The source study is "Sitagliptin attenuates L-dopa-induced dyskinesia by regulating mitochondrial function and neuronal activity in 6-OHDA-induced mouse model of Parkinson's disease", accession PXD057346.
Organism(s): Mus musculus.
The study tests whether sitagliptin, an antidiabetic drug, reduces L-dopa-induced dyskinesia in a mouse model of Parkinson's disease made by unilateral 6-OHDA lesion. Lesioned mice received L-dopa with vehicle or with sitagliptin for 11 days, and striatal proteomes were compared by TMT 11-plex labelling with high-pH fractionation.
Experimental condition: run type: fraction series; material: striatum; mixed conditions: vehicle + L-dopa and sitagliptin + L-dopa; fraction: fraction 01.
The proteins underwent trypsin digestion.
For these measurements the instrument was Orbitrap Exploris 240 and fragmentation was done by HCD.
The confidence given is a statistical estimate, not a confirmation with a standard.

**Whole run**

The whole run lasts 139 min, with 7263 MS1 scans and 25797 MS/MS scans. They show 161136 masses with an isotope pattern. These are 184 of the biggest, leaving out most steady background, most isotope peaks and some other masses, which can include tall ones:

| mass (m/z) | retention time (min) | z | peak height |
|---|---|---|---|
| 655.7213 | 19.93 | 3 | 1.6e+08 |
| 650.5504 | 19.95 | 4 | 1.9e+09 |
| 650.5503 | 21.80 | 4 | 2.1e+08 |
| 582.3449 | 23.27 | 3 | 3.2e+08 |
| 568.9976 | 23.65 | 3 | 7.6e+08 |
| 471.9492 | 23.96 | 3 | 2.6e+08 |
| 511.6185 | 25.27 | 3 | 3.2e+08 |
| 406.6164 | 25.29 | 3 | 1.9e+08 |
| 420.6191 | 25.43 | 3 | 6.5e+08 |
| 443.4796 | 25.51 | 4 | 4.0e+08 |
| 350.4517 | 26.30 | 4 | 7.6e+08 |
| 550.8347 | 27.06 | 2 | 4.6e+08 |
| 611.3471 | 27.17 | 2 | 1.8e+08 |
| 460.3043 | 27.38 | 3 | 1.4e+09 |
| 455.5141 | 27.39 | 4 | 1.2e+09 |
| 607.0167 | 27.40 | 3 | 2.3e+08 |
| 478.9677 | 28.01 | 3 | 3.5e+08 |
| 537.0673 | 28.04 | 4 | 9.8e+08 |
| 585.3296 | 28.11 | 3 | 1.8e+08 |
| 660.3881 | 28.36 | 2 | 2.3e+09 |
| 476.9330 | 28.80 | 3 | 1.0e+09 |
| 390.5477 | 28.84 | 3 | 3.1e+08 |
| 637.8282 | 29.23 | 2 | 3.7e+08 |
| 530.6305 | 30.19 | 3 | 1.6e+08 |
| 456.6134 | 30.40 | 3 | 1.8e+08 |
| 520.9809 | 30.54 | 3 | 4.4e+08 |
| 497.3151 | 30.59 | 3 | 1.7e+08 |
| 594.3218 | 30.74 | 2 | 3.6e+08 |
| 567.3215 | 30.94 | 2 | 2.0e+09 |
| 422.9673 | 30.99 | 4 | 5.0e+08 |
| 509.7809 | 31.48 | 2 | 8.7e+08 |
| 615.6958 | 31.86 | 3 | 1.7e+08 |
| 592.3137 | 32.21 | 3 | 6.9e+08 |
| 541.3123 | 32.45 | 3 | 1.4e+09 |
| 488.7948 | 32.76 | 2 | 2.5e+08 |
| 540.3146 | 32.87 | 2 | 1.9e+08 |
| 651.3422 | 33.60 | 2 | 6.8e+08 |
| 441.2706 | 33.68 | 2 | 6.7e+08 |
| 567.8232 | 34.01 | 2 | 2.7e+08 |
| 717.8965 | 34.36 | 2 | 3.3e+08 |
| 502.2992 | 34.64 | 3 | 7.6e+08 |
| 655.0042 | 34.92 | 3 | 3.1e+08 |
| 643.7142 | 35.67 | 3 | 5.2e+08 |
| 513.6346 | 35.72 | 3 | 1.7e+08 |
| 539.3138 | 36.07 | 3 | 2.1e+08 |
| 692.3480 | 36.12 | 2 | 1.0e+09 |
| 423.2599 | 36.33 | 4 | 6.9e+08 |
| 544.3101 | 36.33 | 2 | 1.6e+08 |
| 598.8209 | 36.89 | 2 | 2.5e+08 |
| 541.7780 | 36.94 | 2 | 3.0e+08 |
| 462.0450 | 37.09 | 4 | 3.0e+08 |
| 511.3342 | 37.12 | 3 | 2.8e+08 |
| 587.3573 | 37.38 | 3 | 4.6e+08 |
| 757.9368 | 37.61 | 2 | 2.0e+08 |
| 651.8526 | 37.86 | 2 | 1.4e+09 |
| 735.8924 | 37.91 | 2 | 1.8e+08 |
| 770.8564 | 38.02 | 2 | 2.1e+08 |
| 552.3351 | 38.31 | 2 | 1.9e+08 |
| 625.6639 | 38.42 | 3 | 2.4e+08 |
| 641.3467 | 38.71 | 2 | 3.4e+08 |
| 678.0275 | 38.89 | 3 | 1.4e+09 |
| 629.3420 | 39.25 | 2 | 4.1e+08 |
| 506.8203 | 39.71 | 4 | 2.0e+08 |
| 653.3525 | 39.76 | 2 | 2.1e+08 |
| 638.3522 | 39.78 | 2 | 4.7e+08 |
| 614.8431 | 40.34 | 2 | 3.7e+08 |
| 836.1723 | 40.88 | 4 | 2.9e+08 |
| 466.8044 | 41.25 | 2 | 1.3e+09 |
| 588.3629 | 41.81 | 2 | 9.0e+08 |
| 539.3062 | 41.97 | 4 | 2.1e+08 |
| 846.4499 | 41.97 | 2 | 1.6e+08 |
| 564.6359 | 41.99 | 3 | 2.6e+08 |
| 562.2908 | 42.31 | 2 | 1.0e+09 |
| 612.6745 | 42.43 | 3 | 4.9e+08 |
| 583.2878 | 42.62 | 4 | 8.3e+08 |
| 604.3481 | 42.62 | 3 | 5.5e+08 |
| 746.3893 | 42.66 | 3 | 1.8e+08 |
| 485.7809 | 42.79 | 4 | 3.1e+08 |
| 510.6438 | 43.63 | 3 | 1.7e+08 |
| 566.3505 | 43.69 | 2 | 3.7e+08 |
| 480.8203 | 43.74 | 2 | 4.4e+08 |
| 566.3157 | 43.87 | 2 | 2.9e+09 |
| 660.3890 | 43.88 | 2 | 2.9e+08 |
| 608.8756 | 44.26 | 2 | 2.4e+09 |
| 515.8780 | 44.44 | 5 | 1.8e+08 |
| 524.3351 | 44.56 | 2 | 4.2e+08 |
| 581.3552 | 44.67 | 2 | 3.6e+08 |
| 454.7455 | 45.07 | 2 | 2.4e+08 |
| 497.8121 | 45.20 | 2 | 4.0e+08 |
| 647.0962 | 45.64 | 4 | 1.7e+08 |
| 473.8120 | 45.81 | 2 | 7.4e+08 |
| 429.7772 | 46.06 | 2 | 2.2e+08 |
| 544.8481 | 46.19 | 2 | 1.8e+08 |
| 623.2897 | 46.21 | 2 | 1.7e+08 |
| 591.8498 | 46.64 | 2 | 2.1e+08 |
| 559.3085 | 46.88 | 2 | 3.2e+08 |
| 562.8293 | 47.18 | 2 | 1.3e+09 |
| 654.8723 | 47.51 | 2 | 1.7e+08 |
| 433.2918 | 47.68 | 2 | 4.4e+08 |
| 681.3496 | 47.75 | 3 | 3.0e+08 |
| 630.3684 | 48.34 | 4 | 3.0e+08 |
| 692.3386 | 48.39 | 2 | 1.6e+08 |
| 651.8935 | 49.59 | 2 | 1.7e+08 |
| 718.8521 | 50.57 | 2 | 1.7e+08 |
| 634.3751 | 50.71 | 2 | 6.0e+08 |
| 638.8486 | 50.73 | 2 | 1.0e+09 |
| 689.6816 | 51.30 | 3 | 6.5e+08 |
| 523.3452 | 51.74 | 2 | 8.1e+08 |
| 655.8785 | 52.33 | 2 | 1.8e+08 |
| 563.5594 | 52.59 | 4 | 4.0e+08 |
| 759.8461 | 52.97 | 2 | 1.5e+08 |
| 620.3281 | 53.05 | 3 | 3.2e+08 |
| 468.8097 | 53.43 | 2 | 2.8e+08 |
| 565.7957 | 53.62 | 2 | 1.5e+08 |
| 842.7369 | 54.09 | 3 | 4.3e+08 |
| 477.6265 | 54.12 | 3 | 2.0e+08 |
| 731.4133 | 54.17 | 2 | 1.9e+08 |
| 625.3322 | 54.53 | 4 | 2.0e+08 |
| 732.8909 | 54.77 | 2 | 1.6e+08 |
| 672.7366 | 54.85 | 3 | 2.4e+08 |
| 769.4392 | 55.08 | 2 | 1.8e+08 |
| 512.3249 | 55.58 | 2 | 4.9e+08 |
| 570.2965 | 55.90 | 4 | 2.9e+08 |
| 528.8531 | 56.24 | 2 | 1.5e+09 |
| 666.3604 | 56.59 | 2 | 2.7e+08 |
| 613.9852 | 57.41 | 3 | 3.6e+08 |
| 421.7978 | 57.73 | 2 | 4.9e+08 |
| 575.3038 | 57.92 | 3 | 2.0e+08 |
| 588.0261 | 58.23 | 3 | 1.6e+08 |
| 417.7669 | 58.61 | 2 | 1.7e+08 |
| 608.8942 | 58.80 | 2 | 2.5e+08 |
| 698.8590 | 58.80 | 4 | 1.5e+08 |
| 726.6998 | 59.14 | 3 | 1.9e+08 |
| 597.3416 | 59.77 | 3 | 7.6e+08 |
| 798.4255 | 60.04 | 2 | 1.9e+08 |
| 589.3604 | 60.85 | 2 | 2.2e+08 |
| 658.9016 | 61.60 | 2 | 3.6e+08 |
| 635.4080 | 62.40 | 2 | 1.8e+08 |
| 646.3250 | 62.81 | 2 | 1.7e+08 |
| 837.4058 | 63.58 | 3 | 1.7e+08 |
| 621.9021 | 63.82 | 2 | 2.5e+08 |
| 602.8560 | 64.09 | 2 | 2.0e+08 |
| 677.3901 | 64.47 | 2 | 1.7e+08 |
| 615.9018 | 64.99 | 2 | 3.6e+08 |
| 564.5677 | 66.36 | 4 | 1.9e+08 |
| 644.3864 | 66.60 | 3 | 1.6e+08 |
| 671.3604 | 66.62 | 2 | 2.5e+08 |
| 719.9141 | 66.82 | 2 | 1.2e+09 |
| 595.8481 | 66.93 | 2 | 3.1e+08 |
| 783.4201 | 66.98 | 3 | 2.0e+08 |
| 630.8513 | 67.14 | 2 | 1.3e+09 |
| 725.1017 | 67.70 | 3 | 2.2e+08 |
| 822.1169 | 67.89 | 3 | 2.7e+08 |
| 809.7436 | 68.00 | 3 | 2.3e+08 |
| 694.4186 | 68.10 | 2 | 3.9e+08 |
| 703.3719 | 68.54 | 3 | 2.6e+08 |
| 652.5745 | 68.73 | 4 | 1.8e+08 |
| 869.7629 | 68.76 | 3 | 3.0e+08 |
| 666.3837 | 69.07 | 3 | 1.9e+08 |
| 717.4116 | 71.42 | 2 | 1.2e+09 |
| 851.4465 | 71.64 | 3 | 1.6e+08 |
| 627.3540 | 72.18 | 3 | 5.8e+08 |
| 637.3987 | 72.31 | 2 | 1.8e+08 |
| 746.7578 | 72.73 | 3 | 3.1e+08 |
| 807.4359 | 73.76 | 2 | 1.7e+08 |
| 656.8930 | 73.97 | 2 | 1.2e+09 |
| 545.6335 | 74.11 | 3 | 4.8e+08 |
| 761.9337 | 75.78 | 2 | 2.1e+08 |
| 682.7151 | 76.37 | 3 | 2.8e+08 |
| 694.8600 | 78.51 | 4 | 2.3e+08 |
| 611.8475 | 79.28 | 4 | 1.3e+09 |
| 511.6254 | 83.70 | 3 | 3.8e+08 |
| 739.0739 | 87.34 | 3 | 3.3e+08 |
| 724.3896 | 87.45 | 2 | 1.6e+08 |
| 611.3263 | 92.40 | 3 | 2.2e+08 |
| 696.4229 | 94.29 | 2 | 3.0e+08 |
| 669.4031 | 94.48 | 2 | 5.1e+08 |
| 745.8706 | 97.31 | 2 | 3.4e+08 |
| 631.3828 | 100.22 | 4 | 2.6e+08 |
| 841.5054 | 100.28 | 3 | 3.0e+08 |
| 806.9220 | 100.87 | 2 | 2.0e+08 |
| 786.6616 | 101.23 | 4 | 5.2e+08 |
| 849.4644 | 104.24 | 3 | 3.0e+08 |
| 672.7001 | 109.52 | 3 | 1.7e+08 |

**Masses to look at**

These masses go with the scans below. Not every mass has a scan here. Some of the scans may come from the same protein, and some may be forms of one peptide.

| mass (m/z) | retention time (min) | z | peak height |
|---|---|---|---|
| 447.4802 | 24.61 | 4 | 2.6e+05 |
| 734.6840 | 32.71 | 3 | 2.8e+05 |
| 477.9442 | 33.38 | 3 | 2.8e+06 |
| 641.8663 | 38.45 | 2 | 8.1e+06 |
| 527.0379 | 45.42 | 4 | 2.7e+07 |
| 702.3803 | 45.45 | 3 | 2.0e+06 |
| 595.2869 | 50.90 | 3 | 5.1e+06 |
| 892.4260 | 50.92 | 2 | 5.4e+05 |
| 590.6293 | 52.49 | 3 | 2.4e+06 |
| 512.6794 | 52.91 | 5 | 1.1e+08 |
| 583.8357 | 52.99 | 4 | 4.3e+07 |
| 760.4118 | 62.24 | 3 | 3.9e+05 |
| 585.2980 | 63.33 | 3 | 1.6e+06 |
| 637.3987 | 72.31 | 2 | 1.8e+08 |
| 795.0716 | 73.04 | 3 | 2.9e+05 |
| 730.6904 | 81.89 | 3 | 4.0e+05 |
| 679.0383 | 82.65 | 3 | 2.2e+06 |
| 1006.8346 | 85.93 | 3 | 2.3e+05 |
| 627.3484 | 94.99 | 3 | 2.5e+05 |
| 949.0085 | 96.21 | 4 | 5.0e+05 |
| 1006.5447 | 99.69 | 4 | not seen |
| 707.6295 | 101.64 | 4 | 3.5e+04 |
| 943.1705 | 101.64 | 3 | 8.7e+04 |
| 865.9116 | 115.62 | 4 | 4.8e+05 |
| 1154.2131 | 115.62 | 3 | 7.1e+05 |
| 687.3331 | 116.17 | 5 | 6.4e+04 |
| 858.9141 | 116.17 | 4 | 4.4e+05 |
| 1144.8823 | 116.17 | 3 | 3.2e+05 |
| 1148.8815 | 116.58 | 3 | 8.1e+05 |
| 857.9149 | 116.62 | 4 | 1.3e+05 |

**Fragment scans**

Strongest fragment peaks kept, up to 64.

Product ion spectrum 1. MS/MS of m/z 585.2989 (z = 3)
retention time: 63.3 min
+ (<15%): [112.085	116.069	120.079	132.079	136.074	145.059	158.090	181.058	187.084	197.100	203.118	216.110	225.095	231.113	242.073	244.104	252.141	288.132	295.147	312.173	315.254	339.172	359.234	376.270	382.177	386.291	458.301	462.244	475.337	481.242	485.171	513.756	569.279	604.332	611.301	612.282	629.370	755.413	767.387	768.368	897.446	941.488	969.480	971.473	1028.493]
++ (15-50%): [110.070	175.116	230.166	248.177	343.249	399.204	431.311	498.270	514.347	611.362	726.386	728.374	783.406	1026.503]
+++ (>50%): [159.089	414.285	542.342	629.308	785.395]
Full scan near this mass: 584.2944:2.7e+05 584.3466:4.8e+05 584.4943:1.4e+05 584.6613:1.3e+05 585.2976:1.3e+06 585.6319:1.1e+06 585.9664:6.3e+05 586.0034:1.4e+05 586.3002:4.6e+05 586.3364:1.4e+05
Annotated peaks: 159.09 (Imm-W) | 629.31 (y5) | 785.40 (y7) | 542.34 (b3) | 414.29 (b2) | 175.12 (y1) | 611.36 (b4-H2O) | 343.25 (b1) | 783.41 (b6) | 498.27 (y4) | 399.20 (y3) | 230.17 (tag ion) | 110.07 (Imm-H) | 726.39 (b5) | 728.37 (y6) | 514.35 (a3) | 1026.50 (b8) | 382.18 (y3-NH3) | 225.10 (int SH) | 315.25 (a1) | 755.41 (a6) | 295.15 (y2-NH3) | 203.12 (int VM-CO) | 312.17 (y2) | 1028.49 (y9) | 386.29 (a2) | 612.28 (y5-NH3) | 158.09 (y1-NH3) | 244.10 (int GW) | 768.37 (y7-NH3) | 971.47 (y8) | 941.49 (a7) | 969.48 (b7) | 767.39 (y7-H2O) | 611.30 (y5-H2O) | 242.07 (int SN(-nh3)G) | 231.11 (int VM) | 481.24 (y4-NH3) | 197.10 (int SH-CO) | 216.11 (int GW-CO) | 288.13 (int GVM) | 629.37 (b4) | 112.09 (Imm-R-NH3)
Top candidate: (tmt)-LAQSN(-nh3)GWGVMVSHR, 90%

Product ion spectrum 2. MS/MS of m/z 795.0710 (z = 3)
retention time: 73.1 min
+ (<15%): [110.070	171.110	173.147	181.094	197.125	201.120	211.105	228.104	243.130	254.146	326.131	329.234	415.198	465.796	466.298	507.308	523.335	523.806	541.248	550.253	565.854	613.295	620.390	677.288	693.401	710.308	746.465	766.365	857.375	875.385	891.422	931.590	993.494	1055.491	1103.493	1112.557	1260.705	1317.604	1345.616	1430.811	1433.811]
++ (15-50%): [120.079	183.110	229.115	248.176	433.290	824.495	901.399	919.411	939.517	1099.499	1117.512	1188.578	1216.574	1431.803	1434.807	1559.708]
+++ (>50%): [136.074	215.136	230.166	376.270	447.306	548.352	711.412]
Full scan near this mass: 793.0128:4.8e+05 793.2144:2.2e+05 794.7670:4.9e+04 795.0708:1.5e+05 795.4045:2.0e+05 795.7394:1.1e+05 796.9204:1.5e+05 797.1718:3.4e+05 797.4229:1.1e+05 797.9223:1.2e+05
Annotated peaks: 548.35 (y3) | 376.27 (y1) | 230.17 (tag ion) | 711.41 (y4) | 447.31 (y2) | 215.14 (a2) | 136.07 (Imm-Y) | 919.41 (b8) | 901.40 (b8-H2O) | 120.08 (Imm-F) | 1559.71 (b14) | 1117.51 (b10) | 1188.58 (a11) | 1099.50 (b10-H2O) | 824.50 (y5) | 939.52 (y6) | 1216.57 (b11) | 183.11 (int TV-H2O) | 229.12 (int VE) | 550.25 (b10-H2O(2+)) | 201.12 (int TV) | 243.13 (b2) | 1345.62 (b12) | 211.11 (int VE-H2O) | 415.20 (int SRGN) | 693.40 (y4-H2O) | 891.42 (a8)
Top candidate: EIFDSRGNPTVEVDLYTAK(tmt), 99%

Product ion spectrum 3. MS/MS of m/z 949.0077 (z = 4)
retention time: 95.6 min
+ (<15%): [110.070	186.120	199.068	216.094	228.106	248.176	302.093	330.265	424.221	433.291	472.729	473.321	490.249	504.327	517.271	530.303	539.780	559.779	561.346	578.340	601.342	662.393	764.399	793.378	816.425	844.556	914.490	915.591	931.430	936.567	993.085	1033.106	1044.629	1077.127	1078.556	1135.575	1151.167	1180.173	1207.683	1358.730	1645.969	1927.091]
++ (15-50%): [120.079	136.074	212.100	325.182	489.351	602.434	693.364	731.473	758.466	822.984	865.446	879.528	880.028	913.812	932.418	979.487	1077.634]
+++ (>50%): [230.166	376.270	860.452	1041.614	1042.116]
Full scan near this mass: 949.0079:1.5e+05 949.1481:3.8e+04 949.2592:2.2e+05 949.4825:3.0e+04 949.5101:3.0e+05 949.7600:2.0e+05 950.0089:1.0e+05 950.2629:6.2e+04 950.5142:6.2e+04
Annotated peaks: 1042.12 (y14(2+) iso1) | 230.17 (tag ion) | 376.27 (y1) | 1041.61 (y14(2+)) | 979.49 (b7) | 880.03 (y11(2+) iso1) | 693.36 (b4) | 136.07 (Imm-Y) | 212.10 (int PN) | 120.08 (Imm-F) | 602.43 (y3) | 879.53 (y11(2+)) | 489.35 (y2) | 731.47 (y4) | 865.45 (b6) | 822.98 (y10(2+)) | 758.47 (y9(2+)) | 325.18 (int PNI) | 764.40 (b5) | 662.39 (y13(3+)) | 601.34 (int ENK(tmt)) | 915.59 (y6) | 578.34 (b3) | 1078.56 (b8) | 844.56 (y5) | 1207.68 (y18(2+)) | 1044.63 (y7) | 1077.13 (y15(2+)) | 1033.11 (y14-NH3(2+)) | 993.09 (y13(2+)) | 530.30 (int GK(tmt)D) | 216.09 (int TN) | 424.22 (b6-H2O(2+)) | 539.78 (b8(2+)) | 1135.58 (b9) | 559.78 (b9-NH3(2+)) | 302.09 (int GDE) | 490.25 (b7(2+))
Top candidate: YGK(tmt)DATNVGDEGGFAPNILENK(tmt)EALELLK(tmt), 99%

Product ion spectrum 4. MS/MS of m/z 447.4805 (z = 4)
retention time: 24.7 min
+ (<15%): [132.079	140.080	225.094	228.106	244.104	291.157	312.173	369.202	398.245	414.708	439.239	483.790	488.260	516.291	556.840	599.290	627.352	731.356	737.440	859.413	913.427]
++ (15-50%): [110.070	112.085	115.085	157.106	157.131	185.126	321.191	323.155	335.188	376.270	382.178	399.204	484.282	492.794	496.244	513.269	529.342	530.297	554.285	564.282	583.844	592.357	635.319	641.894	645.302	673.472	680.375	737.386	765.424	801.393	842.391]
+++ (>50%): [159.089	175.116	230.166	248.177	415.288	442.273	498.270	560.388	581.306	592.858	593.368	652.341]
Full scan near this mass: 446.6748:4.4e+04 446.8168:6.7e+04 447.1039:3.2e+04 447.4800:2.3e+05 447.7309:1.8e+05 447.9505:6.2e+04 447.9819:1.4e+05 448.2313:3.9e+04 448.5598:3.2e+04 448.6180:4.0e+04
Relative to scan 1, this peptide measures about 33.02 Da heavier. The peaks in common include scan 1's y1, y2, y3 and y4.
Annotated peaks: 581.31 (y5-CH4SO) | 230.17 (tag ion) | 159.09 (Imm-W) | 175.12 (y1) | 498.27 (y4) | 399.20 (y3) | 110.07 (Imm-H) | 157.11 (y1-H2O) | 645.30 (y5) | 112.09 (Imm-R-NH3) | 801.39 (y7) | 680.38 (y6-CH4SO) | 323.16 (y5(2+)) | 382.18 (y3-NH3) | 312.17 (y2) | 291.16 (y5-CH4SO(2+))
Top candidate: (tmt)-LAQSNGWGVM(ox)VSHR, 90%

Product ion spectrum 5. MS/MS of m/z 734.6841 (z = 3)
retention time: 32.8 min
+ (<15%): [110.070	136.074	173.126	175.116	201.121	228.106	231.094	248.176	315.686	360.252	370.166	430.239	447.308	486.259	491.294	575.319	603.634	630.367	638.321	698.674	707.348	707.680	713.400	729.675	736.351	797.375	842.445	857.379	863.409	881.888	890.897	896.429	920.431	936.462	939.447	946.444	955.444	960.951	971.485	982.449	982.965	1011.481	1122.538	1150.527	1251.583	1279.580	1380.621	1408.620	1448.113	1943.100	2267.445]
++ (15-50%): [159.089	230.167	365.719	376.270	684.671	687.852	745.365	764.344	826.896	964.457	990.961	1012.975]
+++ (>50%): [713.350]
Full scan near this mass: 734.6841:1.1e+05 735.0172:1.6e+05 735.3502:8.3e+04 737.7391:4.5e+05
Annotated peaks: 713.35 (prec-CH4SO(3+)) | 764.34 (b6) | 230.17 (tag ion) | 159.09 (Imm-W) | 376.27 (y1) | 964.46 (b8) | 946.44 (b8-H2O) | 1122.54 (a9) | 173.13 (a2) | 1408.62 (b11) | 1279.58 (b10) | 630.37 (y3-NH3) | 486.26 (b4) | 736.35 (a6) | 1251.58 (a10) | 1380.62 (a11) | 491.29 (y2) | 136.07 (Imm-Y) | 863.41 (b7) | 1150.53 (b9) | 936.46 (a8) | 201.12 (b2) | 315.69 (y3-NH3(2+))
Top candidate: VTERYDVTWEEM(ox)RDK(tmt), 99%

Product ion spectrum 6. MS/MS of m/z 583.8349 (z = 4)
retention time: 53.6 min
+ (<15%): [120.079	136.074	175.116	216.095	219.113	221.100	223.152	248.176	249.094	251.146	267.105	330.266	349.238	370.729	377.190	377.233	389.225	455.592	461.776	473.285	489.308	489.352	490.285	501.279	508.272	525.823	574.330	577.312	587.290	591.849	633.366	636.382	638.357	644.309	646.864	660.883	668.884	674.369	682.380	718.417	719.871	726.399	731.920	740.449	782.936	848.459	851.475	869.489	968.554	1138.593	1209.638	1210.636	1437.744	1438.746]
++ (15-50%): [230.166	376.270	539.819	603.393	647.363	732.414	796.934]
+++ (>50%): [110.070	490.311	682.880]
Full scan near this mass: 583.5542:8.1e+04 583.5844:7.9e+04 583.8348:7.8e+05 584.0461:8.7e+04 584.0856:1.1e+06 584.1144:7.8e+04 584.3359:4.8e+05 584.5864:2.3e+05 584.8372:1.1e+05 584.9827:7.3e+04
Annotated peaks: 110.07 (Imm-H) | 490.31 (y2) | 682.88 (b9(2+)) | 647.36 (b8(2+)) | 603.39 (y3) | 796.93 (b11(2+)) | 230.17 (tag ion) | 732.41 (b10(2+)) | 376.27 (y1) | 539.82 (b6(2+)) | 740.45 (y4) | 370.73 (y4(2+)) | 490.29 (b5(2+)) | 267.11 (int EH) | 869.49 (y5) | 223.15 (int HI-CO) | 574.33 (b7-H2O(2+)) | 473.29 (y2-NH3) | 120.08 (Imm-F) | 461.78 (b4(2+)) | 638.36 (b8-H2O(2+)) | 249.09 (int EH-H2O) | 377.23 (b1) | 251.15 (int HI) | 577.31 (b12(3+)) | 851.48 (y5-H2O) | 216.10 (int SQ) | 508.27 (b2) | 968.55 (y6) | 349.24 (a1) | 674.37 (b9-NH3(2+))
Top candidate: (tmt)-FMGK(tmt)GVSQAVEHINK(tmt), 99%

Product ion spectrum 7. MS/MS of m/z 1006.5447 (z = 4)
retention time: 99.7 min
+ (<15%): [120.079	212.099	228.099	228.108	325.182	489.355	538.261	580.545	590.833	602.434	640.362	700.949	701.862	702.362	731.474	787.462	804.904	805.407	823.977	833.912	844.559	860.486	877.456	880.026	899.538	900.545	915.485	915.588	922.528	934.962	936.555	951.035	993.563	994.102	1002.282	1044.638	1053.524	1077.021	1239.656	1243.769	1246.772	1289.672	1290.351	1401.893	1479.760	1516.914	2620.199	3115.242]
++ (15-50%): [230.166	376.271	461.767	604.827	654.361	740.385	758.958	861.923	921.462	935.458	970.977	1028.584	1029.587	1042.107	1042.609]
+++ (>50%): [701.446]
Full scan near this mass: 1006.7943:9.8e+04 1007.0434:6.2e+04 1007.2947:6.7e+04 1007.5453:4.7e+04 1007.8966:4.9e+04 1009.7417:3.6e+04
Relative to scan 3, this peptide measures about 230.15 Da heavier. Shared peaks include scan 3's y1, y2, y3, y4, y5, y6 and y7.
Annotated peaks: 701.45 (y8(2+)) | 230.17 (tag ion) | 740.39 (b10(2+)) | 604.83 (b7(2+)) | 376.27 (y1) | 461.77 (b4(2+)) | 861.92 (b13(2+)) | 1042.61 (y14(2+) iso1) | 758.96 (y9(2+)) | 1042.11 (y14(2+)) | 970.98 (b15(2+)) | 654.36 (b8(2+)) | 935.46 (b14(2+)) | 212.10 (int PN) | 602.43 (y3) | 805.41 (b11(2+) iso1) | 731.47 (y4) | 844.56 (y5) | 922.53 (b4) | 120.08 (Imm-F) | 804.90 (b11(2+)) | 1401.89 (y8) | 325.18 (int PNI) | 1516.91 (y9) | 1002.28 (prec-NH3(4+)) | 1479.76 (b10) | 936.56 (y12(2+)) | 915.59 (y6) | 489.36 (y2) | 880.03 (y11(2+)) | 993.56 (b5) | 1044.64 (y7)
Top candidate: (tmt)-YGK(tmt)DATNVGDEGGFAPNILEN(deam)K(tmt)EALELLK(tmt), 99%

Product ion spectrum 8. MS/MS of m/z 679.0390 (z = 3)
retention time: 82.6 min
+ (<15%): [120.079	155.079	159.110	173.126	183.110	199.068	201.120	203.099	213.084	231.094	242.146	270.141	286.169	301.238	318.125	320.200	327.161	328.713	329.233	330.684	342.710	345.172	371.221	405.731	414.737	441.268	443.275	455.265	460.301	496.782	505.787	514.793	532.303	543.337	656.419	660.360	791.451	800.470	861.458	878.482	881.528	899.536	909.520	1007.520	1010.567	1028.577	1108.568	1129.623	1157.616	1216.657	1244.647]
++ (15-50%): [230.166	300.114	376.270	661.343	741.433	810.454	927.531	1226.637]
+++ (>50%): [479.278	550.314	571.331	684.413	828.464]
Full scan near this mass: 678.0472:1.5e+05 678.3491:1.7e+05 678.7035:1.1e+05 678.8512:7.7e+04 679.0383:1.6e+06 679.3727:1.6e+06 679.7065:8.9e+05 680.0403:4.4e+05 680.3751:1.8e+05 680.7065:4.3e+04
Annotated peaks: 550.31 (y3) | 571.33 (b3) | 828.46 (b6) | 479.28 (y2) | 684.41 (b4) | 810.45 (b6-H2O) | 741.43 (b5) | 927.53 (b7) | 230.17 (tag ion) | 376.27 (y1) | 661.34 (y4-NH3) | 300.11 (int TES-H2O) | 1226.64 (b10-H2O) | 800.47 (a6) | 656.42 (a4) | 443.28 (b2) | 791.45 (y5) | 173.13 (int VT-CO) | 231.09 (int TE) | 899.54 (a7) | 878.48 (y6) | 543.34 (a3) | 1157.62 (b9) | 1028.58 (b8) | 201.12 (int VT) | 329.23 (b1) | 909.52 (b7-H2O) | 1010.57 (b8-H2O) | 660.36 (y4-H2O) | 1244.65 (b10) | 183.11 (int VT-H2O) | 318.13 (int TES) | 203.10 (int TE-CO) | 242.15 (int QI) | 1007.52 (y7) | 861.46 (y6-NH3) | 1108.57 (y8) | 213.08 (int TE-H2O) | 1129.62 (a9) | 301.24 (a1) | 532.30 (y3-H2O) | 1216.66 (a10) | 345.17 (int GSVT)
Top candidate: (tmt)-VNQIGSVTESLQACK(tmt), 80%; alternatively (tmt)-VNQIGSVTESIQACK(tmt), 20%
The I/L forms fit the peaks equally well.

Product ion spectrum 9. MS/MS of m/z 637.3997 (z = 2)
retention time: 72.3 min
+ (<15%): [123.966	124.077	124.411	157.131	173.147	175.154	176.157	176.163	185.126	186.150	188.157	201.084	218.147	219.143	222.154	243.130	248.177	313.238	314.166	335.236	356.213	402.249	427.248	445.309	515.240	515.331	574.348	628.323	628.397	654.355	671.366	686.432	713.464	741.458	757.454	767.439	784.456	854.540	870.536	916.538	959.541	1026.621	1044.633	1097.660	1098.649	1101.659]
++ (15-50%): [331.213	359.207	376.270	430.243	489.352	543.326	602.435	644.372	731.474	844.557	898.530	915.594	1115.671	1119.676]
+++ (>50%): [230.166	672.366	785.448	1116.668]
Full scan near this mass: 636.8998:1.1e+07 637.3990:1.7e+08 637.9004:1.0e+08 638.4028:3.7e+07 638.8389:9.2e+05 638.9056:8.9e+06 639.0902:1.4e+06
Against scan 3, this peptide measures about 2519.22 Da lighter. The peaks in common include scan 3's y1, y2, y3, y4, y5 and y6.
Annotated peaks: 672.37 (b4) | 785.45 (b5) | 230.17 (tag ion) | 376.27 (y1) | 359.21 (b1) | 430.24 (b2) | 543.33 (b3) | 602.44 (y3) | 489.35 (y2) | 898.53 (b6) | 731.47 (y4) | 915.59 (y6) | 331.21 (a1) | 844.56 (y5) | 644.37 (a4) | 402.25 (a2) | 515.33 (a3) | 757.45 (a5) | 314.17 (int ALE) | 870.54 (a6) | 713.46 (y4-H2O) | 628.40 (prec-H2O(2+)) | 243.13 (int LE) | 427.25 (int ALEL) | 185.13 (int AL) | 157.13 (int AL-CO) | 356.21 (int LEL) | 767.44 (b5-H2O) | 654.36 (b4-H2O)
Top candidate: (tmt)-EALELLK(tmt), 60%; alternatively (tmt)-EALELIK(tmt), 35%
The I/L forms fit the peaks equally well.

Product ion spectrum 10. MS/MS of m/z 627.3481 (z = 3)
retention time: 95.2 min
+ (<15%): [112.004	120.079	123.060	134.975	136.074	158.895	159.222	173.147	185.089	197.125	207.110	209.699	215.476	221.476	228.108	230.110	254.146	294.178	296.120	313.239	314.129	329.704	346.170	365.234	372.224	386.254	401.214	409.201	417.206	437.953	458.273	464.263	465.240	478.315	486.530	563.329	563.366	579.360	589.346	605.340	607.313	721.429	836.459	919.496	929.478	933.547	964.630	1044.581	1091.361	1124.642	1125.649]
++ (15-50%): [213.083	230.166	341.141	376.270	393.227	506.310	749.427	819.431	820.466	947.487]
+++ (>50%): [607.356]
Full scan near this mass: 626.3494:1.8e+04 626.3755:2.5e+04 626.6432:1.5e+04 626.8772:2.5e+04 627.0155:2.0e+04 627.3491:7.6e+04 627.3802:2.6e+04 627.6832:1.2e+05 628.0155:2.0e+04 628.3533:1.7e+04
Annotated peaks: 607.36 (b3) | 819.43 (b5) | 376.27 (y1) | 820.47 (y5) | 506.31 (b2) | 230.17 (tag ion) | 947.49 (b6) | 749.43 (y4) | 393.23 (b1) | 213.08 (int PD) | 341.14 (int PDQ) | 919.50 (a6) | 589.35 (b3-H2O) | 933.55 (y6) | 458.27 (y6-H2O(2+)) | 185.09 (int PD-CO) | 136.07 (Imm-Y) | 365.23 (a1) | 579.36 (a3) | 478.32 (a2) | 929.48 (b6-H2O) | 1044.58 (y7-NH3) | 296.12 (int TPD-H2O) | 314.13 (int TPD)
Top candidate: (tmt)-YITPDQLAD(-h2o)LYK(tmt), 85%; alternatively something else, 15%

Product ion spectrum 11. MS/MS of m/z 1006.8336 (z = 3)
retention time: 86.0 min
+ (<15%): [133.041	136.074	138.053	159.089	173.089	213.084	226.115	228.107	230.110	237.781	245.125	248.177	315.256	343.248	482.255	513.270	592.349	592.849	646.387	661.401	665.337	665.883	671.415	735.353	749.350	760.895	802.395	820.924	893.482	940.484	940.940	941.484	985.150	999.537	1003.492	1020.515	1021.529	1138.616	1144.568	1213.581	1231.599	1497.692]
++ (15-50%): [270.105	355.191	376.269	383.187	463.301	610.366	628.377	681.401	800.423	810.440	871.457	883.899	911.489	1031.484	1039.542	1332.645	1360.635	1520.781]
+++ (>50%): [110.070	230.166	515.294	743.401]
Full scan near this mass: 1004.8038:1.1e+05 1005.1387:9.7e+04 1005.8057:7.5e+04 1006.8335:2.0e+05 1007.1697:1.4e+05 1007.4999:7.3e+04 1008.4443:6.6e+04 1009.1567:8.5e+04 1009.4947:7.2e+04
Annotated peaks: 110.07 (Imm-H) | 230.17 (tag ion) | 743.40 (b5) | 515.29 (b3) | 1360.64 (b11) | 681.40 (y4) | 871.46 (b7) | 610.37 (y3) | 883.90 (b15(2+)) | 1039.54 (y7) | 270.11 (int PGD) | 911.49 (y6) | 1031.48 (b8) | 376.27 (y1) | 383.19 (int PGDL) | 810.44 (y5) | 1520.78 (y12) | 628.38 (b4) | 463.30 (y2) | 800.42 (b6) | 1332.65 (a11) | 343.25 (b1) | 133.04 (Imm-C(cam)) | 1231.60 (b10) | 1144.57 (b9) | 1138.62 (y8) | 230.11 (int QT) | 482.26 (int PGDLV) | 1021.53 (y7-H2O) | 1497.69 (b12) | 1213.58 (b10-H2O) | 749.35 (b12(2+)) | 592.35 (y3-H2O) | 760.90 (y12(2+)) | 893.48 (y6-H2O) | 1003.49 (a8) | 315.26 (a1)
Top candidate: (tmt)-LGDLN(deam)GAC(cam)ISEHPGDLVQTEAFSK(tmt) at M+1, 90%

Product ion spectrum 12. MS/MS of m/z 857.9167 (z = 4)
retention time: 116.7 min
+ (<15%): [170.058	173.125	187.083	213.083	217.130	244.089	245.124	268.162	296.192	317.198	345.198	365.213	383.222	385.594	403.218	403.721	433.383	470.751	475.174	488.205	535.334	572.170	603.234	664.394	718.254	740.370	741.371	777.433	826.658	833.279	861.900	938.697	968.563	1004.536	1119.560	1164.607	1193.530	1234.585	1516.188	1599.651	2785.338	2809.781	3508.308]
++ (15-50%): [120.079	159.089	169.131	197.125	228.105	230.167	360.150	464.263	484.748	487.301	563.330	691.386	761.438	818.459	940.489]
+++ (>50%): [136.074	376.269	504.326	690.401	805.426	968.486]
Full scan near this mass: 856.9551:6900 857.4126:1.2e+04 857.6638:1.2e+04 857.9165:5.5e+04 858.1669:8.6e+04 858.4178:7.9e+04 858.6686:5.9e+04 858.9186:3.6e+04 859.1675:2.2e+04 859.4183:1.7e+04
Annotated peaks: 805.43 (b5) | 136.07 (Imm-Y) | 968.49 (b6) | 690.40 (y3) | 376.27 (y1) | 504.33 (y2) | 691.39 (b4) | 563.33 (b3) | 159.09 (Imm-W) | 818.46 (y5) | 169.13 (int PV-CO) | 464.26 (b2) | 360.15 (int DPF) | 487.30 (y2-NH3) | 230.17 (tag ion) | 197.13 (int PV) | 940.49 (a6) | 761.44 (y4) | 120.08 (Imm-F) | 777.43 (a5) | 1164.61 (b8) | 217.13 (int PF-CO) | 488.21 (int PFDQ) | 1234.59 (y8) | 718.25 (int PFDQDD) | 603.23 (int PFDQD) | 383.22 (int PVVS) | 1004.54 (y6) | 535.33 (a3) | 296.19 (int PVV) | 245.12 (int PF) | 244.09 (int DQ) | 213.08 (int DP) | 1119.56 (y7) | 317.20 (b1) | 475.17 (int DPFD)
Top candidate: (tmt)-SFVQNYPVVSIEDPFDQDDWGAWQK(tmt), 99%

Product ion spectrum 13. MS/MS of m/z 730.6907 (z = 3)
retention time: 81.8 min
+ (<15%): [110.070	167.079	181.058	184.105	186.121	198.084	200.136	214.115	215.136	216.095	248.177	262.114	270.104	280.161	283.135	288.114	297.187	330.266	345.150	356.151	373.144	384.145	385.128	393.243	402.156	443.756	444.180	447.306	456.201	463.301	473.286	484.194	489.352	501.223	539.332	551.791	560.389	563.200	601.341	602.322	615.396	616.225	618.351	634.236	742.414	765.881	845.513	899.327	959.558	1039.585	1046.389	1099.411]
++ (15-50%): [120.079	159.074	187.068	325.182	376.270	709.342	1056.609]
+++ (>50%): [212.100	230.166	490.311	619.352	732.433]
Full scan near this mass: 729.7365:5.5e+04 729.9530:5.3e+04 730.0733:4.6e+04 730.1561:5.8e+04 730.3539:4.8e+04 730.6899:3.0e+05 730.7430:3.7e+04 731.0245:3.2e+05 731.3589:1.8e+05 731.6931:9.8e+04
Annotated peaks: 619.35 (y3) | 732.43 (y4) | 212.10 (int PN) | 490.31 (y2) | 230.17 (tag ion) | 376.27 (y1) | 120.08 (Imm-F) | 1056.61 (y7) | 325.18 (int PNI) | 187.07 (b2) | 159.07 (a2) | 601.34 (y3-H2O) | 845.51 (y5) | 501.22 (b5) | 270.10 (b3-H2O) | 384.15 (b4-H2O) | 216.10 (int TN) | 402.16 (b4) | 184.11 (int PN-CO) | 288.11 (b3) | 473.29 (y2-NH3) | 959.56 (y6) | 186.12 (int NV-CO) | 1039.59 (y7-NH3) | 214.12 (int NV) | 262.11 (int GGF) | 198.08 (int TN-H2O) | 283.14 (int APN) | 602.32 (y3-NH3) | 385.13 (b4-NH3) | 484.19 (b5-NH3) | 899.33 (b10-NH3) | 1046.39 (b11-NH3)
Top candidate: DATNVGDEGGFAPNILENK(tmt), 99%

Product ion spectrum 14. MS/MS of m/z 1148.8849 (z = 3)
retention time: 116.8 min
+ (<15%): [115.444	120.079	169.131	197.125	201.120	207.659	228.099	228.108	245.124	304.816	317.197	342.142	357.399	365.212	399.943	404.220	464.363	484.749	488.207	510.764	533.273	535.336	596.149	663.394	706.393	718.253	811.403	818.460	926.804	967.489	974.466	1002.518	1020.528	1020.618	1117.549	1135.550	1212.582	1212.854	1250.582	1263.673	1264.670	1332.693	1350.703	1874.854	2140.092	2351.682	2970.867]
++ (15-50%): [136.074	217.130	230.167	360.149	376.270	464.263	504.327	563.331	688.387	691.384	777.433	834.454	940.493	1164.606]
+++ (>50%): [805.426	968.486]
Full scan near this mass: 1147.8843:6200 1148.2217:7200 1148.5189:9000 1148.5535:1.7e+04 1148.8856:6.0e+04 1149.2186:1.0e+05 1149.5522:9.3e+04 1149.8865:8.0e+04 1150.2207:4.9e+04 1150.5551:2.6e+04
Relative to scan 12, this peptide measures about 16.00 Da heavier. The peaks in common include that scan's b2, b3, b4, b5, b6, b8, y1 and y2. Moved by the same mass: scan 12's y3 to 706.39, y4 to 777.43, y5 to 834.45, y6 to 1020.53, y7 to 1135.55.
Annotated peaks: 805.43 (b5) | 968.49 (b6) | 688.39 (y3-H2O) | 691.38 (b4) | 563.33 (b3) | 376.27 (y1) | 136.07 (Imm-Y) | 504.33 (y2) | 940.49 (a6) | 360.15 (int DPF) | 834.45 (y5) | 230.17 (tag ion) | 777.43 (y4) | 1164.61 (b8) | 464.26 (b2) | 217.13 (int PF-CO) | 169.13 (int PV-CO) | 1135.55 (y7) | 1020.53 (y6) | 535.34 (a3) | 120.08 (Imm-F) | 706.39 (y3) | 197.13 (int PV) | 1332.69 (b10-H2O) | 1264.67 (b9 iso1) | 1250.58 (y8) | 1263.67 (b9) | 317.20 (b1) | 245.12 (int PF) | 663.39 (a4) | 718.25 (int PFDQDD) | 1350.70 (b10) | 201.12 (int SI) | 510.76 (y6(2+)) | 1117.55 (y7-H2O) | 488.21 (int PFDQ)
Top candidate: (tmt)-SFVQNYPVVSIEDPFDQDDWGAW(ox)QK(tmt), 75%; alternatively something else, 25%

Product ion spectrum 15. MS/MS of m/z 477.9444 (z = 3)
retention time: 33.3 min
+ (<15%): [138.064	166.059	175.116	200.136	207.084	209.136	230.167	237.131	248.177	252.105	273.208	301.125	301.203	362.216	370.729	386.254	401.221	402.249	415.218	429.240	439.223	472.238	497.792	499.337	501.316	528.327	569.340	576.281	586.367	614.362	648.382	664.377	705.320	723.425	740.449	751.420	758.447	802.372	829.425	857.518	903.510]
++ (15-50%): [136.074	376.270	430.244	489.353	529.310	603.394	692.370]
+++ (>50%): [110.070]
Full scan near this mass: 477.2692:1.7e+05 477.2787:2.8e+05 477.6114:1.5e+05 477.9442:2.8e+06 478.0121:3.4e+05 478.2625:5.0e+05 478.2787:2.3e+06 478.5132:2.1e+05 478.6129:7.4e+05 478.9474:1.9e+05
Annotated peaks: 110.07 (Imm-H) | 529.31 (b3) | 692.37 (b4) | 430.24 (b2) | 603.39 (y3) | 136.07 (Imm-Y) | 376.27 (y1) | 489.35 (y2) | 230.17 (tag ion) | 664.38 (a4) | 501.32 (a3) | 586.37 (y3-NH3) | 740.45 (y4) | 402.25 (a2) | 301.20 (b1) | 252.11 (int HN) | 370.73 (y4(2+)) | 472.24 (b6(2+)) | 362.22 (y4-NH3(2+)) | 415.22 (b5(2+)) | 723.43 (y4-NH3) | 273.21 (a1) | 829.43 (b5) | 903.51 (y5) | 301.13 (int YH)
Top candidate: (tmt)-AEVYHNLK(tmt), 99%

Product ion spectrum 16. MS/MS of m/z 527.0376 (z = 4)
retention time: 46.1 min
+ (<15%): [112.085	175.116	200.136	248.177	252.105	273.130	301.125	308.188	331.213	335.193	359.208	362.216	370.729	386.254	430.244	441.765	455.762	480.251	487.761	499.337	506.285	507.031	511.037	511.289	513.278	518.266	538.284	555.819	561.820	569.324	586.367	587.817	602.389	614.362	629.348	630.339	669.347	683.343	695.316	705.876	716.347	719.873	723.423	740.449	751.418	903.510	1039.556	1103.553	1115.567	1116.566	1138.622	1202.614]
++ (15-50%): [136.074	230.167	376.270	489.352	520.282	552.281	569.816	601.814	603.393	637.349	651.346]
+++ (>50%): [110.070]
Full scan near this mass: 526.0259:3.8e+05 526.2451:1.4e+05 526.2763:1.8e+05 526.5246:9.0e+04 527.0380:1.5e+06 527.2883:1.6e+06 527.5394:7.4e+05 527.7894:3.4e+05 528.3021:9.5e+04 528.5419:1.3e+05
Compared with scan 15, the neutral mass is about 673.31 Da heavier. Recurring here: scan 15's y1, y2, y3, y4, y4(2+) and y5. Moved by the same mass: scan 15's b2 to 1103.55 (b8 here), b3 to 1202.61 (b9 here).
Annotated peaks: 110.07 (Imm-H) | 603.39 (y3) | 136.07 (Imm-Y) | 376.27 (y1) | 489.35 (y2) | 552.28 (b8(2+)) | 230.17 (tag ion) | 601.81 (b9(2+)) | 683.34 (b10(2+)) | 586.37 (y3-NH3) | 740.45 (y4) | 370.73 (y4(2+)) | 1039.56 (b8-CH4SO) | 1138.62 (b9-CH4SO) | 723.42 (y4-NH3) | 359.21 (b1) | 362.22 (y4-NH3(2+)) | 252.11 (int HN) | 430.24 (b2) | 511.29 (prec-CH4SO(4+) iso1) | 511.04 (prec-CH4SO(4+)) | 331.21 (a1) | 301.13 (int YH) | 903.51 (y5) | 112.09 (Imm-R-NH3) | 487.76 (b7(2+)) | 716.35 (b4-NH3) | 1202.61 (b9) | 630.34 (y9(2+)) | 1103.55 (b8) | 273.13 (int YH-CO) | 513.28 (b3-CH4SO)
Top candidate: (tmt)-EAM(ox)RIGAEVYHNLK(tmt), 99%

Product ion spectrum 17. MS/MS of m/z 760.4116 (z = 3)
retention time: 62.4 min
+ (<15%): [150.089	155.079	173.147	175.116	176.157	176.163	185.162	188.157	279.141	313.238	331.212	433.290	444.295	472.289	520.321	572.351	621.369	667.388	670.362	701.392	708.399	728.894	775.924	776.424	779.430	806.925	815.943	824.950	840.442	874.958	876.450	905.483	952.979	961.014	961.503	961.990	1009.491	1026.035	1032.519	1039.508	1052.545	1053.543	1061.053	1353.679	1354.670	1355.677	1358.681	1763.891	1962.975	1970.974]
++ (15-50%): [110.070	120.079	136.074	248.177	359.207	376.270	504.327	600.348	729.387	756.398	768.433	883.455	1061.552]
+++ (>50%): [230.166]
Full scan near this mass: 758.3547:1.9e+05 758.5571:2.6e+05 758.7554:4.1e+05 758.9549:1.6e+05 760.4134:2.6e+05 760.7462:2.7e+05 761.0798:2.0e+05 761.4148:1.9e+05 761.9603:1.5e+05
Annotated peaks: 230.17 (tag ion) | 376.27 (y1) | 768.43 (y4) | 359.21 (b1) | 729.39 (b4) | 756.40 (b8(2+)) | 136.07 (Imm-Y) | 504.33 (y2) | 600.35 (b3) | 120.08 (Imm-F) | 883.46 (y5) | 876.45 (b5) | 331.21 (a1) | 472.29 (b2) | 667.39 (y3) | 444.30 (a2) | 572.35 (a3) | 1039.51 (b6) | 776.42 (y8(2+) iso1) | 701.39 (a4) | 775.92 (y8(2+)) | 961.01 (y11(2+)) | 840.44 (y9(2+)) | 806.93 (b9(2+))
Top candidate: (tmt)-ELQEFYK(tmt)DTYQK(tmt), 99%

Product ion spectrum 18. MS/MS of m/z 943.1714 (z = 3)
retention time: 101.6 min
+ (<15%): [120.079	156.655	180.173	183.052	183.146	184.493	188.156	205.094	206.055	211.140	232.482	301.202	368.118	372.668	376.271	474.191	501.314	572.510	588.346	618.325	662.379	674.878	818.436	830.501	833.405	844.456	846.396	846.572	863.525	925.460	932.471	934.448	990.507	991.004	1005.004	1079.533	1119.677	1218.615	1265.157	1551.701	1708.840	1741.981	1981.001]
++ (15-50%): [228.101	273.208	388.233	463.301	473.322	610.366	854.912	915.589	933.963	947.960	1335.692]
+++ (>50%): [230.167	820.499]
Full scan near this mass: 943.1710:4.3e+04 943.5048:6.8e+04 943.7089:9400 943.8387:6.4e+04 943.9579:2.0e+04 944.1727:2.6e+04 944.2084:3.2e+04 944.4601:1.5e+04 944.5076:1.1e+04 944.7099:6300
Annotated peaks: 820.50 (y5) | 230.17 (tag ion) | 854.91 (b13(2+)) | 947.96 (b15(2+)) | 610.37 (y3) | 463.30 (y2) | 388.23 (b2) | 473.32 (a3) | 273.21 (a1) | 183.15 (int IP-CO) | 376.27 (y1) | 1079.53 (b8) | 818.44 (b6) | 301.20 (b1) | 1119.68 (y8) | 932.47 (b7) | 120.08 (Imm-F) | 1218.62 (b9-NH3) | 211.14 (int IP) | 474.19 (int PNFD) | 588.35 (b4) | 501.31 (b3) | 618.33 (b9(2+)) | 846.40 (b13-NH3(2+))
Top candidate: (tmt)-ASISTENFRPNFDVSIPLFSK(tmt), 99%

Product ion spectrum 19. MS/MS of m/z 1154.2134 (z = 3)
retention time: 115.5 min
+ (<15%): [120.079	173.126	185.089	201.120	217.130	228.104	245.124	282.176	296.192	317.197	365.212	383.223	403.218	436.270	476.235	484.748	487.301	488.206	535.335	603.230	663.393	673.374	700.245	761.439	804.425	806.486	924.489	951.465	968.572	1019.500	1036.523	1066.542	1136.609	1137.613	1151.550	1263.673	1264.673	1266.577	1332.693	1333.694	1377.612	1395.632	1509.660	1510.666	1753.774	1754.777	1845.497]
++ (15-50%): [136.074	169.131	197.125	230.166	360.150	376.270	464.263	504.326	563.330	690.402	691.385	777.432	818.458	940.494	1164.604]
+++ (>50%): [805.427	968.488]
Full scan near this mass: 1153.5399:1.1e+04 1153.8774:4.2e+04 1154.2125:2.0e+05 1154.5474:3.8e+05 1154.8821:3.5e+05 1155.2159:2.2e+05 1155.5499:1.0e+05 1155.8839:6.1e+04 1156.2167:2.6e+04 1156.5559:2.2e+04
Compared with scan 12, this peptide measures about 31.98 Da heavier. Shared peaks include that scan's b5, b6, b8, y1, y2, y3, y4 and y5. Shifted by that mass: that scan's y6 to 1036.52, y7 to 1151.55, y8 to 1266.58.
Annotated peaks: 805.43 (b5) | 968.49 (b6) | 691.39 (b4) | 504.33 (y2) | 690.40 (y3) | 563.33 (b3) | 376.27 (y1) | 136.07 (Imm-Y) | 940.49 (a6) | 464.26 (b2) | 230.17 (tag ion) | 818.46 (y5) | 197.13 (int PV) | 169.13 (int PV-CO) | 1164.60 (b8) | 360.15 (int DPF) | 777.43 (a5) | 217.13 (int PF-CO) | 1036.52 (y6) | 1151.55 (y7) | 296.19 (int PVV) | 761.44 (y4) | 173.13 (int SI-CO) | 1266.58 (y8) | 1264.67 (b9 iso1) | 535.34 (a3) | 1019.50 (y6-NH3) | 317.20 (b1) | 1263.67 (b9) | 1754.78 (y12 iso1) | 436.27 (a2) | 603.23 (int PFDQD) | 663.39 (a4) | 487.30 (y2-NH3) | 245.12 (int PF) | 120.08 (Imm-F) | 201.12 (int SI) | 1333.69 (b10-H2O iso1) | 1137.61 (a8 iso1) | 1136.61 (a8) | 951.47 (b6-NH3) | 383.22 (int PVVS) | 1377.61 (y9-NH3) | 1510.67 (y10 iso1) | 673.37 (b4-H2O) | 1332.69 (b10-H2O) | 1753.77 (y12) | 488.21 (int PFDQ) | 1509.66 (y10)
Top candidate: (tmt)-SFVQNYPVVSIEDPFDQDDW(diox)GAWQK(tmt), 90%

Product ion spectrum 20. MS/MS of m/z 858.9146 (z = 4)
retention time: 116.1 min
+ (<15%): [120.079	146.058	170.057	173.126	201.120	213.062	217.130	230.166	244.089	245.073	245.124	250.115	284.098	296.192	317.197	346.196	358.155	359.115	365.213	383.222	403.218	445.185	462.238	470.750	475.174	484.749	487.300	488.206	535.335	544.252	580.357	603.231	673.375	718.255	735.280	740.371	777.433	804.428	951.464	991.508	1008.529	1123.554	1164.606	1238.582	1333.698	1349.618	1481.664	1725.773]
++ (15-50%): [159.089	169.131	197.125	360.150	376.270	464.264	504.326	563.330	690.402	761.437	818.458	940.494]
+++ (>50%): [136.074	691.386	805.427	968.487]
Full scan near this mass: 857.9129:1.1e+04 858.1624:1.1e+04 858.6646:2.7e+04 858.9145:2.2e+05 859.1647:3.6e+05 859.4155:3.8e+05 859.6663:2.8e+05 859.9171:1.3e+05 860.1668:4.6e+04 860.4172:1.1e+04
Compared with scan 12, this peptide measures about 3.99 Da heavier. The peaks in common include scan 12's b5, b6, b8, y1, y2, y3, y4 and y5. Moved by the same mass: that scan's y6 to 1008.53, y7 to 1123.55, y8 to 1238.58.
Annotated peaks: 805.43 (b5) | 136.07 (Imm-Y) | 968.49 (b6) | 691.39 (b4) | 504.33 (y2) | 690.40 (y3) | 563.33 (b3) | 376.27 (y1) | 818.46 (y5) | 197.13 (int PV) | 169.13 (int PV-CO) | 464.26 (b2) | 940.49 (a6) | 360.15 (int DPF) | 159.09 (Imm-W) | 761.44 (y4) | 230.17 (tag ion) | 217.13 (int PF-CO) | 1008.53 (y6) | 487.30 (y2-NH3) | 777.43 (a5) | 173.13 (int SI-CO) | 603.23 (int PFDQD) | 535.34 (a3) | 1164.61 (b8) | 296.19 (int PVV) | 718.26 (int PFDQDD) | 1238.58 (y8) | 383.22 (int PVVS) | 201.12 (int SI) | 1123.55 (y7) | 120.08 (Imm-F) | 991.51 (y6-NH3) | 317.20 (b1) | 245.12 (int PF) | 951.46 (b6-NH3) | 488.21 (int PFDQ) | 673.38 (b4-H2O) | 244.09 (int DQ) | 1481.66 (y10) | 445.19 (int SIED) | 359.12 (int DQD) | 475.17 (int DPFD) | 358.16 (int IED) | 1725.77 (y12) | 245.07 (int ED) | 1349.62 (y9-NH3)
Top candidate: (tmt)-SFVQNYPVVSIEDPFDQDDW(kyn)GAWQK(tmt), 90%

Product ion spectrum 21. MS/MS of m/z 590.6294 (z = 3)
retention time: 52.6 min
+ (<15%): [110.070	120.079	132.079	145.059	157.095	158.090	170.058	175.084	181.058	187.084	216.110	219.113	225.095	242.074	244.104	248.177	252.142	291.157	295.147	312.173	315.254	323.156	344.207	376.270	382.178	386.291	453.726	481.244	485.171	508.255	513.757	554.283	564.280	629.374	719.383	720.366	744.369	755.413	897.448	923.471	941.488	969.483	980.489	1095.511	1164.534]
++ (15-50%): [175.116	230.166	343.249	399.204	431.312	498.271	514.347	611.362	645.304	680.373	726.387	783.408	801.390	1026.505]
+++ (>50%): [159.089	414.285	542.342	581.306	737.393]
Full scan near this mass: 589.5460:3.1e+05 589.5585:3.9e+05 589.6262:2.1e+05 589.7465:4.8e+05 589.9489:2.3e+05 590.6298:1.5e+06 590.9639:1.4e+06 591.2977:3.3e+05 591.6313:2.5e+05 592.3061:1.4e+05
Relative to scan 1, the neutral mass is about 15.99 Da heavier. Shared peaks include scan 1's b5, b6, b7, b8, y1, y2, y3 and y4. Shifted by that mass: scan 1's y5 to 645.30, y6 to 744.37, y7 to 801.39.
Annotated peaks: 159.09 (Imm-W) | 737.39 (y7-CH4SO) | 414.29 (b2) | 542.34 (b3) | 581.31 (y5-CH4SO) | 783.41 (b6) | 343.25 (b1) | 611.36 (b4-H2O) | 230.17 (tag ion) | 175.12 (y1) | 498.27 (y4) | 399.20 (y3) | 645.30 (y5) | 726.39 (b5) | 801.39 (y7) | 680.37 (y6-CH4SO) | 1026.51 (b8) | 514.35 (a3) | 110.07 (Imm-H) | 755.41 (a6) | 315.25 (a1) | 980.49 (y9-CH4SO) | 923.47 (y8-CH4SO) | 386.29 (a2) | 312.17 (y2) | 382.18 (y3-NH3) | 1164.53 (y11-CH4SO) | 225.10 (int SH) | 244.10 (int GW) | 941.49 (a7) | 969.48 (b7) | 744.37 (y6) | 291.16 (y5-CH4SO(2+)) | 295.15 (y2-NH3) | 157.10 (int GV) | 323.16 (y5(2+)) | 158.09 (y1-NH3) | 216.11 (int GW-CO) | 629.37 (b4) | 242.07 (int SN(-nh3)G) | 481.24 (y4-NH3)
Top candidate: (tmt)-LAQSN(-nh3)GWGVM(ox)VSHR, 75%; alternatively something else, 25%

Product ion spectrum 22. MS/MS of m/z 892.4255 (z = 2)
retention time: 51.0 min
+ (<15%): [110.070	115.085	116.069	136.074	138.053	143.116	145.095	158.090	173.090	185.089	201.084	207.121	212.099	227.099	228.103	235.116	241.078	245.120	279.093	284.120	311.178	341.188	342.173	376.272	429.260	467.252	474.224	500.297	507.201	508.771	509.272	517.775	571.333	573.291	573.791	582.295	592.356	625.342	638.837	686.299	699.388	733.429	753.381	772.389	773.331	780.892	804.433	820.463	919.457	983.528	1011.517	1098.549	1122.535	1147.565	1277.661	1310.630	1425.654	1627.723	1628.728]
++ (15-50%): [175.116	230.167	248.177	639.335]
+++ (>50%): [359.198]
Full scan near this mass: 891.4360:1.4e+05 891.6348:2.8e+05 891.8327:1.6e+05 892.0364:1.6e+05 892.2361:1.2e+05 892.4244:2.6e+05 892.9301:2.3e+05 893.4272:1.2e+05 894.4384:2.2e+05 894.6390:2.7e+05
Annotated peaks: 359.20 (y3) | 230.17 (tag ion) | 175.12 (y1) | 474.22 (y4) | 342.17 (y3-NH3) | 1425.65 (b10) | 341.19 (y3-H2O) | 1011.52 (b6) | 136.07 (Imm-Y) | 1098.55 (b7) | 753.38 (y11(2+)) | 686.30 (y6) | 983.53 (a6) | 1310.63 (b9) | 185.09 (int SP) | 773.33 (y7) | 592.36 (int FK(tmt)S) | 1277.66 (y9) | 279.09 (b2) | 245.12 (y2-NH3) | 507.20 (b4) | 158.09 (y1-NH3) | 733.43 (int LDFK(tmt))
Top candidate: YDLDFK(tmt)SPDDPSR, 99%

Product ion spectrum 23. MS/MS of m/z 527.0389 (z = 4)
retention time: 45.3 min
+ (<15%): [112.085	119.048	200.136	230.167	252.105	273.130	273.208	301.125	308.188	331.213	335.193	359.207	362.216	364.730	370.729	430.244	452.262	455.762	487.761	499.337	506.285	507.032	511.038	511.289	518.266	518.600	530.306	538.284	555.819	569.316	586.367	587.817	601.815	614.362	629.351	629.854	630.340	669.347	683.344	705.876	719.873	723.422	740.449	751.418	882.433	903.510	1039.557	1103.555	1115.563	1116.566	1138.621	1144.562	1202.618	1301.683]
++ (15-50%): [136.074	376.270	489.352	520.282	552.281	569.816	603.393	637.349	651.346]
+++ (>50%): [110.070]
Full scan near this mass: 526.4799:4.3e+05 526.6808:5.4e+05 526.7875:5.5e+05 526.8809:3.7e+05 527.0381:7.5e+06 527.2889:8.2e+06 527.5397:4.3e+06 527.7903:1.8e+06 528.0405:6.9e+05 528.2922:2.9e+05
The same precursor as scan 16. Shared peaks include that scan's b10(2+), y1, y2, y3, y4, y4(2+), y5 and y9(2+).
Annotated peaks: 110.07 (Imm-H) | 603.39 (y3) | 136.07 (Imm-Y) | 376.27 (y1) | 489.35 (y2) | 552.28 (b8(2+)) | 230.17 (tag ion) | 601.82 (b9(2+)) | 683.34 (b10(2+)) | 586.37 (y3-NH3) | 740.45 (y4) | 370.73 (y4(2+)) | 1039.56 (b8-CH4SO) | 252.11 (int HN) | 362.22 (y4-NH3(2+)) | 430.24 (b2) | 1138.62 (b9-CH4SO) | 723.42 (y4-NH3) | 511.29 (prec-CH4SO(4+) iso1) | 359.21 (b1) | 331.21 (a1) | 511.04 (prec-CH4SO(4+)) | 301.13 (int YH) | 487.76 (b7(2+)) | 1301.68 (b10-CH4SO) | 1103.56 (b8) | 1202.62 (b9) | 112.09 (Imm-R-NH3) | 903.51 (y5) | 630.34 (y9(2+)) | 273.13 (int YH-CO) | 452.26 (y5(2+))
Top candidate: (tmt)-EAM(ox)RIGAEVYHNLK(tmt), 99%

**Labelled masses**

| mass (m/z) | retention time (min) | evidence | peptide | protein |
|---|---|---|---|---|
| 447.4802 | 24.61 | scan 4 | (tmt)-LAQSNGWGVM(ox)VSHR | Eno1 (or a close relative) |
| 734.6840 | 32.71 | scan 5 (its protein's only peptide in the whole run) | VTERYDVTWEEM(ox)RDK(tmt) | Emc2 (rests on one peptide) |
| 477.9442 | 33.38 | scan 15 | (tmt)-AEVYHNLK(tmt) | Eno1 |
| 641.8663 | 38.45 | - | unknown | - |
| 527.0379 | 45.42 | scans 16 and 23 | (tmt)-EAM(ox)RIGAEVYHNLK(tmt) | Eno1 |
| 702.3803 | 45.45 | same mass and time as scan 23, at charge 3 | (tmt)-EAM(ox)RIGAEVYHNLK(tmt) | Eno1 |
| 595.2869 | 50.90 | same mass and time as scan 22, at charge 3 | YDLDFK(tmt)SPDDPSR | Eno1 |
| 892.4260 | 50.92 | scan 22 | YDLDFK(tmt)SPDDPSR | Eno1 |
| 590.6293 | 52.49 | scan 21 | (tmt)-LAQSN(-nh3)GWGVM(ox)VSHR (uncertain) | Eno1 (or a close relative), if the peptide is right |
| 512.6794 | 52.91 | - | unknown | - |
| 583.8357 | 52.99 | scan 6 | (tmt)-FMGK(tmt)GVSQAVEHINK(tmt) | Eno1 |
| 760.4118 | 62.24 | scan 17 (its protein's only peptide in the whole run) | (tmt)-ELQEFYK(tmt)DTYQK(tmt) | Cd9 (rests on one peptide) |
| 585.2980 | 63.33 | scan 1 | (tmt)-LAQSN(-nh3)GWGVMVSHR | Eno1 (or a close relative) |
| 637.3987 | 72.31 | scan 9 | (tmt)-EALELLK(tmt) (I or L uncertain) | Eno1 (or a close relative) |
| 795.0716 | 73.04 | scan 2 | EIFDSRGNPTVEVDLYTAK(tmt) | Eno1 |
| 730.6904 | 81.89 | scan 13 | DATNVGDEGGFAPNILENK(tmt) | Eno1 |
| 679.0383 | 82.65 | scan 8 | (tmt)-VNQIGSVTESLQACK(tmt) (I or L uncertain) | Eno1 (or a close relative) |
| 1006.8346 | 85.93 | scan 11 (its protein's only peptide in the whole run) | (tmt)-LGDLN(deam)GAC(cam)ISEHPGDLVQTEAFSK(tmt) at M+1 | Mapk4 (rests on one peptide) |
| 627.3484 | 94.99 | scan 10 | (tmt)-YITPDQLAD(-h2o)LYK(tmt) | Eno1 |
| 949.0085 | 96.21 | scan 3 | YGK(tmt)DATNVGDEGGFAPNILENK(tmt)EALELLK(tmt) | Eno1 |
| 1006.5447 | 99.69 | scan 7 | (tmt)-YGK(tmt)DATNVGDEGGFAPNILEN(deam)K(tmt)EALELLK(tmt) | Eno1 |
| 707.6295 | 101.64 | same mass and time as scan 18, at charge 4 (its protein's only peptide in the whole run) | (tmt)-ASISTENFRPNFDVSIPLFSK(tmt) | Ext1 (rests on one peptide) |
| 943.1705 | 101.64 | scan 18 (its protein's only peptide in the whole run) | (tmt)-ASISTENFRPNFDVSIPLFSK(tmt) | Ext1 (rests on one peptide) |
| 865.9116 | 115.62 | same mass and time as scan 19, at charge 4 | (tmt)-SFVQNYPVVSIEDPFDQDDW(diox)GAWQK(tmt) | Eno1 |
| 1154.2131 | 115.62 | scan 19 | (tmt)-SFVQNYPVVSIEDPFDQDDW(diox)GAWQK(tmt) | Eno1 |
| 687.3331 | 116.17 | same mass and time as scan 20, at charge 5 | (tmt)-SFVQNYPVVSIEDPFDQDDW(kyn)GAWQK(tmt) | Eno1 |
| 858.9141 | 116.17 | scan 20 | (tmt)-SFVQNYPVVSIEDPFDQDDW(kyn)GAWQK(tmt) | Eno1 |
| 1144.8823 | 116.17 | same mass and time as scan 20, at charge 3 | (tmt)-SFVQNYPVVSIEDPFDQDDW(kyn)GAWQK(tmt) | Eno1 |
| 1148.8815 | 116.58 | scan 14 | (tmt)-SFVQNYPVVSIEDPFDQDDWGAW(ox)QK(tmt) (uncertain) | Eno1, if the peptide is right |
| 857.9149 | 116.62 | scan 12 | (tmt)-SFVQNYPVVSIEDPFDQDDWGAWQK(tmt) | Eno1 |

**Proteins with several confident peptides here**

- Scans 1, 2, 3, 4, 6, 7, 8, 9, 10, 12, 13, 15, 16, 19, 20, 22 and 23: 12 peptides of Alpha-enolase (Eno1, P17182). These scans cover residues 10-28, 57-71, 180-193, 200-228, 257-306 and 344-372 of its 434 residues. 3 of the peptides could also come from a close relative. Scans 14 and 21 may belong here too.